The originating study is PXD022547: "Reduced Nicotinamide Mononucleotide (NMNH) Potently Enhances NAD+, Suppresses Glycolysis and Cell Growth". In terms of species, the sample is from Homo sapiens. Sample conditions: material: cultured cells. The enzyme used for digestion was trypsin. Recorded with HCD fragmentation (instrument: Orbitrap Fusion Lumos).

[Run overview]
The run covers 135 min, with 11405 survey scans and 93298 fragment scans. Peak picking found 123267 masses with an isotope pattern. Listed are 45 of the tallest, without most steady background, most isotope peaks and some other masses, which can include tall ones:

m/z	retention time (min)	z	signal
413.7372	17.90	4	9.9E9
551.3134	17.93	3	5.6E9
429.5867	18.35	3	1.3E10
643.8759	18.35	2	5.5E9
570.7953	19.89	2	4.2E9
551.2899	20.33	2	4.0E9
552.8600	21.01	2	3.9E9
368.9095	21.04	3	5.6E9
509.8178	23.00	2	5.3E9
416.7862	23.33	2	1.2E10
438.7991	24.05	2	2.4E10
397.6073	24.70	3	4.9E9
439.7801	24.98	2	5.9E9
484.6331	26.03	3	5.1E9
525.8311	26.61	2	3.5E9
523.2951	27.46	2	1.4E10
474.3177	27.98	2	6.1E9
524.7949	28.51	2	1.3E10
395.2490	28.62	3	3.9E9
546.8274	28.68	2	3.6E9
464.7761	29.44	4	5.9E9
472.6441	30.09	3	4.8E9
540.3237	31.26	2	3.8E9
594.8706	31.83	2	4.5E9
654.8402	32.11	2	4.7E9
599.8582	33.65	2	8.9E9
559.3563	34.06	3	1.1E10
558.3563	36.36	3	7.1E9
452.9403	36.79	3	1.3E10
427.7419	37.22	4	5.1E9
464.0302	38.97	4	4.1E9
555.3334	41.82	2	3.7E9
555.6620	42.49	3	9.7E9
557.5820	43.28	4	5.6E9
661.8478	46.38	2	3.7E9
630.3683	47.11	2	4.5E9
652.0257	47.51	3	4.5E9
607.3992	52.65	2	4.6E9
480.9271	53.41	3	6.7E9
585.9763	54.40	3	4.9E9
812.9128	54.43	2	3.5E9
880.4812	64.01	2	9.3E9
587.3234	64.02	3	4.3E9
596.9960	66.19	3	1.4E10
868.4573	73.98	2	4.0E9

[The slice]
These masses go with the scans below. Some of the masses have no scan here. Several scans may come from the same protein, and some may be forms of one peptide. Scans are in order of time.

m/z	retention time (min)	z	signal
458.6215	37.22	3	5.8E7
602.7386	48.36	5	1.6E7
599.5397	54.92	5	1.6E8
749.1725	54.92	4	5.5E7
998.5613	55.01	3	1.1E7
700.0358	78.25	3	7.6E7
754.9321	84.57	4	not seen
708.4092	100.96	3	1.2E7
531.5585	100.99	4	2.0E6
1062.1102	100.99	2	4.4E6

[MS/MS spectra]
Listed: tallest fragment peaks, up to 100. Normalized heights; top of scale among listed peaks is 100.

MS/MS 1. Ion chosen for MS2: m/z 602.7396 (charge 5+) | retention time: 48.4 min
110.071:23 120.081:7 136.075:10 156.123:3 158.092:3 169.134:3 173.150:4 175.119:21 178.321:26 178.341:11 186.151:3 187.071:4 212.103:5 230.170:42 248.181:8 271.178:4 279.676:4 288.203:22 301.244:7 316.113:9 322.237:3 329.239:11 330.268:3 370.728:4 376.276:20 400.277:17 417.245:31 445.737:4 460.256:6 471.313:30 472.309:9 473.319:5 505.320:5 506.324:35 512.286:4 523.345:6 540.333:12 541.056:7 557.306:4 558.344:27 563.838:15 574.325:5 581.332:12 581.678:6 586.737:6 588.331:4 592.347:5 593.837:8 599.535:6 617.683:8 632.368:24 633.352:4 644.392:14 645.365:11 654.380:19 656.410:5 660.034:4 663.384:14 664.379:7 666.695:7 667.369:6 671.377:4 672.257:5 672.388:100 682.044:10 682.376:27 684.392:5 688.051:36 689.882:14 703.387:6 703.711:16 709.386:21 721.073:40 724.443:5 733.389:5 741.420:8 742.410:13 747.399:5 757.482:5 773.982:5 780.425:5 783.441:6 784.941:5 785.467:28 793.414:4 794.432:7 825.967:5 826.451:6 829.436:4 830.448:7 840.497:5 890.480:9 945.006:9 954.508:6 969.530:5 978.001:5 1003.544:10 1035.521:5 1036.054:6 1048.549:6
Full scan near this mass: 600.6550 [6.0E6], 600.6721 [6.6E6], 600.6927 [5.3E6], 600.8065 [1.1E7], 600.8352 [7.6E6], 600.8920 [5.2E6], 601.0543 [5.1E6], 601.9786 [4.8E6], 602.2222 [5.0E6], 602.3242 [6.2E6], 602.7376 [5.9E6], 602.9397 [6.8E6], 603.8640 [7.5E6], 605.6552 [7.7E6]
Possible sequences:
- (tmt)-VAASNIVQM(ox)K(tmt)DDHDK(tmt)MFK(tmt) (prob. 99%)
Source protein: Proteasome subunit beta type-2 (PSMB2, P49721)
Peak identities: 376.276 is y1; 523.345 is y2; 654.380 is y3; 506.324 is y4²⁺; 563.838 is y5²⁺; 632.368 is y6²⁺; 689.882 is y7²⁺; 460.256 is y7³⁺; 747.399 is y8²⁺; 617.683 is y9³⁺; 666.695 is y10³⁺; 709.386 is y11³⁺; 742.410 is y12³⁺; 329.239 is b1; 400.277 is b2; 471.313 is b3; 558.344 is b4; 672.388 is b5; 785.467 is b6; 540.333 is b4-H2O; 301.244 is a1; 644.392 is a5; 757.482 is a6; 110.071 is immonium H; 120.081 is immonium F; 230.170 is intact tag

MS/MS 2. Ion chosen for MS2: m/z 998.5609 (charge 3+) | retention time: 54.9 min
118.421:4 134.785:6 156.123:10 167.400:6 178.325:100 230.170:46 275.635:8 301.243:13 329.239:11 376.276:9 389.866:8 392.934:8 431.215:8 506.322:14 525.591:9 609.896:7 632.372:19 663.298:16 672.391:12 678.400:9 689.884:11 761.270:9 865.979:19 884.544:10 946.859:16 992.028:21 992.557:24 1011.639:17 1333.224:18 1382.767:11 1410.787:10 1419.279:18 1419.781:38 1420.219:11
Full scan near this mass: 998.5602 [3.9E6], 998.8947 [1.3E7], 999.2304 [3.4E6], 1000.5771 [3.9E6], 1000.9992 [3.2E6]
Relative to scan 1, this peptide measures about 16.00 Da lighter. Shared peaks include that scan's b1, b5, y1, y4²⁺, y6²⁺ and y7²⁺.
Possible sequences:
- (tmt)-VAASNIVQMK(tmt)DDHDK(tmt)MFK(tmt) (prob. 90%)
Source protein: Proteasome subunit beta type-2 (PSMB2, P49721)
Peak identities: 376.276 is y1; 1011.639 is y4; 506.322 is y4²⁺; 632.372 is y6²⁺; 689.884 is y7²⁺; 1333.224 is y17²⁺; 329.239 is b1; 672.391 is b5; 884.544 is b7; 865.979 is b12²⁺; 992.028 is b14²⁺; 301.243 is a1; 992.557 is precursor-H2O³⁺; 230.170 is intact tag

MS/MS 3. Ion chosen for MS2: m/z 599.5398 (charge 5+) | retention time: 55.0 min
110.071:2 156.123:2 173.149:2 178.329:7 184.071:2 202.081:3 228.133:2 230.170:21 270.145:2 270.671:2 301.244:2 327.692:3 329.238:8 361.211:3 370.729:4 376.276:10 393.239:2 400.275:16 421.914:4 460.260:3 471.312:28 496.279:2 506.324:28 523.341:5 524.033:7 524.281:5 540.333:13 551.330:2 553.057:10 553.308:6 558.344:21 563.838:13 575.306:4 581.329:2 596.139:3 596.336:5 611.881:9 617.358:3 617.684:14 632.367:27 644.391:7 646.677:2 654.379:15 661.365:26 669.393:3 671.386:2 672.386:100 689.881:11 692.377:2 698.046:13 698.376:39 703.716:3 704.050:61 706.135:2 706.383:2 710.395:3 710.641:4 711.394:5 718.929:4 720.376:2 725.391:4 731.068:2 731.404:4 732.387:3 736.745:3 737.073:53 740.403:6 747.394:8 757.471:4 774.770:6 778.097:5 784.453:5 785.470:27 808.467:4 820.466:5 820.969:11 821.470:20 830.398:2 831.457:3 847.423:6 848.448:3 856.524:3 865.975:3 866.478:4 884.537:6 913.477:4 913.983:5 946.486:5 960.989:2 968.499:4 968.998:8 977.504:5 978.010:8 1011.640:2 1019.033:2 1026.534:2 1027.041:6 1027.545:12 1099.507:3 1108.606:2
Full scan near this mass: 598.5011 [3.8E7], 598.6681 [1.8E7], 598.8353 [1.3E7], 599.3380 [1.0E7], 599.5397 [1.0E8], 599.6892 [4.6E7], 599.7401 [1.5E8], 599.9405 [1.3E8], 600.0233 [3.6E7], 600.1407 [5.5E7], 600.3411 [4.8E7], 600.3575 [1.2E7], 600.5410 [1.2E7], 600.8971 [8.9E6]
The same neutral mass as scan 2, in a different charge state and at about the same time. Recurring here: that scan's b5, b7, b12²⁺, y1, y4, y4²⁺, y6²⁺ and y7²⁺.
Possible sequences:
- (tmt)-VAASNIVQMK(tmt)DDHDK(tmt)MFK(tmt) (prob. 99%)
Source protein: Proteasome subunit beta type-2 (PSMB2, P49721)
Peak identities: 376.276 is y1; 523.341 is y2; 654.379 is y3; 327.692 is y3²⁺; 1011.640 is y4; 506.324 is y4²⁺; 563.838 is y5²⁺; 632.367 is y6²⁺; 421.914 is y6³⁺; 689.881 is y7²⁺; 460.260 is y7³⁺; 747.394 is y8²⁺; 617.684 is y9³⁺; 661.365 is y10³⁺; 704.050 is y11³⁺; 737.073 is y12³⁺; 774.770 is y13³⁺; 329.238 is b1; 400.275 is b2; 471.312 is b3; 558.344 is b4; 672.386 is b5; 785.470 is b6; 884.537 is b7; 808.467 is b11²⁺; 865.975 is b12²⁺; 540.333 is b4-H2O; 301.244 is a1; 644.391 is a5; 757.471 is a6; 596.139 is precursor-NH3⁵⁺; 184.071 is internal SN-H2O; 202.081 is internal SN; 228.133 is internal NI; 732.387 is internal QMK(tmt)D; 110.071 is immonium H; 230.170 is intact tag; 596.336 is precursor-NH3⁵⁺+i; 866.478 is b12²⁺+i

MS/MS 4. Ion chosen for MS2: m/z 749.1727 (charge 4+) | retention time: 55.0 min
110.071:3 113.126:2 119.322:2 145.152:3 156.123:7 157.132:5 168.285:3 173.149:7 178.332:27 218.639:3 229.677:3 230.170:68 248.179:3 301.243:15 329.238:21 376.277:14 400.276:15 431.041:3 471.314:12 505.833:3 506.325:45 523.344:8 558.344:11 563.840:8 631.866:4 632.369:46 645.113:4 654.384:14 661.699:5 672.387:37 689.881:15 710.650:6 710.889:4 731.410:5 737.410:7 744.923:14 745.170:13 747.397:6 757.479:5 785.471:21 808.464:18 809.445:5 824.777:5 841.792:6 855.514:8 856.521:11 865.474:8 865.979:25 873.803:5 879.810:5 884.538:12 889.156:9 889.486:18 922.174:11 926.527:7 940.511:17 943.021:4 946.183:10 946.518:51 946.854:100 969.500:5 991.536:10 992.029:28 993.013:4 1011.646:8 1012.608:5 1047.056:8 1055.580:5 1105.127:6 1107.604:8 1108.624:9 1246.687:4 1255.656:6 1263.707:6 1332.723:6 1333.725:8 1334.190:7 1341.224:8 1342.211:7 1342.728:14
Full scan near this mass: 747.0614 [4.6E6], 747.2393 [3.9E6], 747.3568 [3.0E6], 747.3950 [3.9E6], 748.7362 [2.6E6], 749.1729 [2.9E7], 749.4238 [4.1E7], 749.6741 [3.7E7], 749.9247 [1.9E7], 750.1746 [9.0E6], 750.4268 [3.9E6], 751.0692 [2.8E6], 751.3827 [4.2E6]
The same neutral mass as scan 2, in a different charge state and at about the same time. Shared peaks include scan 2's b7, b12²⁺, b14²⁺, y1, y4, y4²⁺, y6²⁺ and y7²⁺.
Possible sequences:
- (tmt)-VAASNIVQMK(tmt)DDHDK(tmt)MFK(tmt) (prob. 99%)
Source protein: Proteasome subunit beta type-2 (PSMB2, P49721)
Peak identities: 376.277 is y1; 523.344 is y2; 654.384 is y3; 1011.646 is y4; 506.325 is y4²⁺; 563.840 is y5²⁺; 632.369 is y6²⁺; 689.881 is y7²⁺; 747.397 is y8²⁺; 991.536 is y10²⁺; 1055.580 is y11²⁺; 841.792 is y15³⁺; 865.474 is y16³⁺; 889.156 is y17³⁺; 329.238 is b1; 400.276 is b2; 471.314 is b3; 558.344 is b4; 672.387 is b5; 785.471 is b6; 884.538 is b7; 1012.608 is b8; 808.464 is b11²⁺; 865.979 is b12²⁺; 992.029 is b14²⁺; 1246.687 is y6-NH3; 1047.056 is y11-NH3²⁺; 301.243 is a1; 757.479 is a6; 744.923 is precursor-NH3⁴⁺; 110.071 is immonium H; 230.170 is intact tag; 745.170 is precursor-NH3⁴⁺+i; 889.486 is y17³⁺+i

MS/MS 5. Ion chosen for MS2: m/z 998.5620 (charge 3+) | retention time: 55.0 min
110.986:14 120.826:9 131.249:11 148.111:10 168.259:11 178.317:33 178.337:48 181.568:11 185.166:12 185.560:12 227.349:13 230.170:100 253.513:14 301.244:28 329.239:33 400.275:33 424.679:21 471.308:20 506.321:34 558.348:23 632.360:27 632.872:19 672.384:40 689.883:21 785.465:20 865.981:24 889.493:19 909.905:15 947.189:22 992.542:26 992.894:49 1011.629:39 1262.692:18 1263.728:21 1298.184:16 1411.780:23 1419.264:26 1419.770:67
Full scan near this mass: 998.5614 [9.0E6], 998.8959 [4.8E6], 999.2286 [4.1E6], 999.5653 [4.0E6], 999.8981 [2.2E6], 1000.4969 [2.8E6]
Same neutral mass as scan 3, in a different charge state and at about the same time. Shared peaks include that scan's b4, b5, b6, b12²⁺, y4, y4²⁺, y6²⁺ and y7²⁺.
Possible sequences:
- (tmt)-VAASNIVQMK(tmt)DDHDK(tmt)MFK(tmt) (prob. 99%)
Source protein: Proteasome subunit beta type-2 (PSMB2, P49721)
Peak identities: 1011.629 is y4; 506.321 is y4²⁺; 1263.728 is y6; 632.360 is y6²⁺; 689.883 is y7²⁺; 329.239 is b1; 400.275 is b2; 471.308 is b3; 558.348 is b4; 672.384 is b5; 785.465 is b6; 865.981 is b12²⁺; 301.244 is a1; 992.542 is precursor-H2O³⁺; 992.894 is precursor-NH3³⁺; 230.170 is intact tag

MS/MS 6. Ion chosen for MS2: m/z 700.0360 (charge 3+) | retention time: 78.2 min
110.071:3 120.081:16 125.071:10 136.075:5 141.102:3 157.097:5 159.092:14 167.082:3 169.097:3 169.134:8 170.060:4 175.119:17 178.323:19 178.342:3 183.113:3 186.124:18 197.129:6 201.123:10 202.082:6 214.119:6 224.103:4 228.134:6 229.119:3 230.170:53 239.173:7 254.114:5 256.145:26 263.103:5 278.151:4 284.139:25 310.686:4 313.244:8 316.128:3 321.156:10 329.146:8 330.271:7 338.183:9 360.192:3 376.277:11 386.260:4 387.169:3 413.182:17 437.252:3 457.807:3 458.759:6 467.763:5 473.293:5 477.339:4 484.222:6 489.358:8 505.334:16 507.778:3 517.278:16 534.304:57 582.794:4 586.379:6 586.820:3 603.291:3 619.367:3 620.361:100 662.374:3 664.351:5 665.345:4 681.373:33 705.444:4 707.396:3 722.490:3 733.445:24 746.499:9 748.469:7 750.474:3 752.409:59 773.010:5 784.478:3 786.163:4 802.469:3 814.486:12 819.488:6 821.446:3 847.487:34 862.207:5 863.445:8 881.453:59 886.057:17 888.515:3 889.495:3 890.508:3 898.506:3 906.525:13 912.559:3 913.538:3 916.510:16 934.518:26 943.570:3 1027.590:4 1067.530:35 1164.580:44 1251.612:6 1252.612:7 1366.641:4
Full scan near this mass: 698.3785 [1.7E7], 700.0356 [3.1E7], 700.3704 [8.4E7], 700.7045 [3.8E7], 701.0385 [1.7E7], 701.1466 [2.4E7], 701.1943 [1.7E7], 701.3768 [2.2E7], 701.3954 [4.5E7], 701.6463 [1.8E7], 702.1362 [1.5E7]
Possible sequences:
- K(tmt)FDLNSPWEAFPVYR (prob. 99%)
Source protein: NADH dehydrogenase [ubiquinone] iron-sulfur protein 3, mitochondrial (NDUFS3, O75489)
Peak identities: 175.119 is y1; 338.183 is y2; 437.252 is y3; 534.304 is y4; 681.373 is y5; 752.409 is y6; 881.453 is y7; 1067.530 is y8; 1164.580 is y9; 582.794 is y9²⁺; 1251.612 is y10; 505.334 is b2; 620.361 is b3; 310.686 is b3²⁺; 733.445 is b4; 847.487 is b5; 934.518 is b6; 467.763 is b6²⁺; 321.156 is y2-NH3; 517.278 is y4-NH3; 664.351 is y5-NH3; 863.445 is y7-H2O; 916.510 is b6-H2O; 458.759 is b6-H2O²⁺; 507.778 is b7-NH3²⁺; 330.271 is a1; 477.339 is a2; 819.488 is a5; 906.525 is a6; 169.134 is internal PV-CO; 197.129 is internal PV; 201.123 is internal DL-CO; 202.082 is internal NS; 228.134 is internal LN; 229.119 is internal DL; 256.145 is internal PW-CO; 263.103 is internal FD; 284.139 is internal PW; 316.128 is internal WE; 360.192 is internal PVY; 387.169 is internal WEA; 413.182 is internal PWE; 484.222 is internal PWEA; 120.081 is immonium F; 136.075 is immonium Y; 159.092 is immonium W; 230.170 is intact tag; 1252.612 is y10+i

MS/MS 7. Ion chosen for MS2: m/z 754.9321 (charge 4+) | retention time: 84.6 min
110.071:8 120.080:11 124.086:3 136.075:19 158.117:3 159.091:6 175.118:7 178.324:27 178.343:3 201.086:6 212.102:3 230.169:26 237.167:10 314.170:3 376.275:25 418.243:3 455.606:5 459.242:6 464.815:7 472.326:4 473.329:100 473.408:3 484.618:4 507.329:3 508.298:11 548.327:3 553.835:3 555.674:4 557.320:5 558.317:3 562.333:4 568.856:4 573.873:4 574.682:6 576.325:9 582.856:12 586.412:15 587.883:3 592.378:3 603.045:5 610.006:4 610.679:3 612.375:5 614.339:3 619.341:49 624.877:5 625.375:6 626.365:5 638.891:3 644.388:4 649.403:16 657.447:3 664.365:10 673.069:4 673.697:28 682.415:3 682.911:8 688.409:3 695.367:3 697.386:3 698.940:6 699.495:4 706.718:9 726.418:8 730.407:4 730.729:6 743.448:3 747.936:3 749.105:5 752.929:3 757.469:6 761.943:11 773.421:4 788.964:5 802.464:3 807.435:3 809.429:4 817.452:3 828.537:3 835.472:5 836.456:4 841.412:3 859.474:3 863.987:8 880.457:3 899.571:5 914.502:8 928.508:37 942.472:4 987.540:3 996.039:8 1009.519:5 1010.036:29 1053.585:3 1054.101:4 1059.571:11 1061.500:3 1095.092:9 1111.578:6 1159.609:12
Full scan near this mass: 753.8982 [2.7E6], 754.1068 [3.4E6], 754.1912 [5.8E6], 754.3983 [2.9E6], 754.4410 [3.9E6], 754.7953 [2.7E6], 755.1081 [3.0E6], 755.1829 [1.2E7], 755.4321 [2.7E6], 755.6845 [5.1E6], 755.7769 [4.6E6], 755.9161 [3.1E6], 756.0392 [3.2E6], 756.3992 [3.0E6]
Possible sequences:
- (tmt)-NDVAHK(tmt)QLSAFGEYVAEILPK(tmt) (prob. 99%)
Source protein: NADH dehydrogenase [ubiquinone] iron-sulfur protein 3, mitochondrial (NDUFS3, O75489)
Peak identities: 376.275 is y1; 473.329 is y2; 237.167 is y2²⁺; 586.412 is y3; 699.495 is y4; 828.537 is y5; 899.571 is y6; 747.936 is y11²⁺; 459.242 is b2; 558.317 is b3; 562.333 is b6²⁺; 626.365 is b7²⁺; 682.911 is b8²⁺; 455.606 is b8³⁺; 726.418 is b9²⁺; 484.618 is b9³⁺; 761.943 is b10²⁺; 508.298 is b10³⁺; 835.472 is b11²⁺; 557.320 is b11³⁺; 863.987 is b12²⁺; 576.325 is b12³⁺; 928.508 is b13²⁺; 619.341 is b13³⁺; 1010.036 is b14²⁺; 673.697 is b14³⁺; 1059.571 is b15²⁺; 706.718 is b15³⁺; 1095.092 is b16²⁺; 730.407 is b16³⁺; 1159.609 is b17²⁺; 773.421 is b17³⁺; 752.929 is b10-H2O²⁺; 201.086 is internal AE; 314.170 is internal AEI; 110.071 is immonium H; 120.080 is immonium F; 136.075 is immonium Y; 230.169 is intact tag

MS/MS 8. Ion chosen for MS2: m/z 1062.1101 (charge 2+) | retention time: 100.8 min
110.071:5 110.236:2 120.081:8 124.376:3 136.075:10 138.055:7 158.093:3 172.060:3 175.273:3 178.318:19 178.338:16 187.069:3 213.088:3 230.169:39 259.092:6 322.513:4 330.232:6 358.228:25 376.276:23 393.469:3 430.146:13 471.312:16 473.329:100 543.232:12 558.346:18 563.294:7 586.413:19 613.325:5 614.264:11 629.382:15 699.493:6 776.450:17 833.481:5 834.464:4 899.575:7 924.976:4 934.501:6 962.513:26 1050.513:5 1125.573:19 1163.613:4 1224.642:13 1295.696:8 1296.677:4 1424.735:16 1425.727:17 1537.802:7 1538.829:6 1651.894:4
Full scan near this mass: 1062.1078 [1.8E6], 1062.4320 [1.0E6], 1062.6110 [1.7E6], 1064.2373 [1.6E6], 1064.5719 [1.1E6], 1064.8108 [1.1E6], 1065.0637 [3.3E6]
Compared with scan 7, the neutral mass is about 893.49 Da lighter. Recurring here: that scan's y1, y2, y3, y4 and y6.
Possible sequences:
- (tmt)-QLSAFGEYVAEILPK(tmt) (prob. 99%)
Source protein: NADH dehydrogenase [ubiquinone] iron-sulfur protein 3, mitochondrial (NDUFS3, O75489)
Peak identities: 376.276 is y1; 473.329 is y2; 586.413 is y3; 699.493 is y4; 899.575 is y6; 358.228 is b1; 471.312 is b2; 558.346 is b3; 629.382 is b4; 776.450 is b5; 833.481 is b6; 962.513 is b7; 1125.573 is b8; 1224.642 is b9; 1295.696 is b10; 1424.735 is b11; 1537.802 is b12; 330.232 is a1; 120.081 is immonium F; 136.075 is immonium Y; 230.169 is intact tag; 1425.727 is b11+i

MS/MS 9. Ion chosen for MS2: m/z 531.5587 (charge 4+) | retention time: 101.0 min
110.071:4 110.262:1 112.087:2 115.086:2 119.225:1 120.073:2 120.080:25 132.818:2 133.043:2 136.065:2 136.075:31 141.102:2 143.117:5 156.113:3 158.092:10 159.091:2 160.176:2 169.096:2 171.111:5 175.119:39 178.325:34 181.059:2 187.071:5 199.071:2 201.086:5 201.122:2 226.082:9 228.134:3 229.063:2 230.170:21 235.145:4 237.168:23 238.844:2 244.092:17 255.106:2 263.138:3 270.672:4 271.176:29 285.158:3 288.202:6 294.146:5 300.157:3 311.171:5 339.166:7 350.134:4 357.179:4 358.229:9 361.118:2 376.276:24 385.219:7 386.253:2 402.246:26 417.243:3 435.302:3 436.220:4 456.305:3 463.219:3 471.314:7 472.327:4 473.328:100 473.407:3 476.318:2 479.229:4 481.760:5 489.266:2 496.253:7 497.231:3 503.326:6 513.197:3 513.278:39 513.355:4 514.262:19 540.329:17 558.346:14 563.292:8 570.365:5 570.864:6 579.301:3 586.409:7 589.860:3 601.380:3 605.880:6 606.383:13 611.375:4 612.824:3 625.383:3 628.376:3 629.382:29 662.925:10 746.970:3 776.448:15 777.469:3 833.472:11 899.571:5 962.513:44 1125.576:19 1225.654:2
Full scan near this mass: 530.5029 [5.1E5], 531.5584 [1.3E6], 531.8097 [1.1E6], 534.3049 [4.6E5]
Same neutral mass as scan 8, at another charge and at about the same time. Recurring here: that scan's b5, b6, b7, b8, y1, y2, y3 and y6.
Possible sequences:
- (tmt)-QLSAFGEYVAEILPK(tmt) (prob. 99%)
Source protein: NADH dehydrogenase [ubiquinone] iron-sulfur protein 3, mitochondrial (NDUFS3, O75489)
Peak identities: 376.276 is y1; 473.328 is y2; 237.168 is y2²⁺; 586.409 is y3; 899.571 is y6; 358.229 is b1; 471.314 is b2; 558.346 is b3; 629.382 is b4; 776.448 is b5; 833.472 is b6; 962.513 is b7; 1125.576 is b8; 456.305 is y2-NH3; 540.329 is b3-H2O; 611.375 is b4-H2O; 143.117 is internal VA-CO; 171.111 is internal VA; 187.071 is internal GE; 201.086 is internal AE; 201.122 is internal LS; 235.145 is internal YV-CO; 263.138 is internal YV; 300.157 is internal VAE; 350.134 is internal GEY; 463.219 is internal EYVA; 120.080 is immonium F; 136.075 is immonium Y; 230.170 is intact tag

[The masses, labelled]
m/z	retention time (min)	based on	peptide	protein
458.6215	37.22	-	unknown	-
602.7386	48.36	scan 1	(tmt)-VAASNIVQM(ox)K(tmt)DDHDK(tmt)MFK(tmt)	PSMB2
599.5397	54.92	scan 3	(tmt)-VAASNIVQMK(tmt)DDHDK(tmt)MFK(tmt)	PSMB2
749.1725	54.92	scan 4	(tmt)-VAASNIVQMK(tmt)DDHDK(tmt)MFK(tmt)	PSMB2
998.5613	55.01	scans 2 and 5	(tmt)-VAASNIVQMK(tmt)DDHDK(tmt)MFK(tmt)	PSMB2
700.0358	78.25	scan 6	K(tmt)FDLNSPWEAFPVYR	NDUFS3
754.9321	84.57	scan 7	(tmt)-NDVAHK(tmt)QLSAFGEYVAEILPK(tmt)	NDUFS3
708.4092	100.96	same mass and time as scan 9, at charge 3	(tmt)-QLSAFGEYVAEILPK(tmt)	NDUFS3
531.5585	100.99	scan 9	(tmt)-QLSAFGEYVAEILPK(tmt)	NDUFS3
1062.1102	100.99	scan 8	(tmt)-QLSAFGEYVAEILPK(tmt)	NDUFS3

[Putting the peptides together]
- Scans 6, 7, 8 and 9: 3 peptides of NADH dehydrogenase [ubiquinone] iron-sulfur protein 3, mitochondrial (NDUFS3, O75489). These scans cover residues 51-71 and 232-246 of its 264 residues.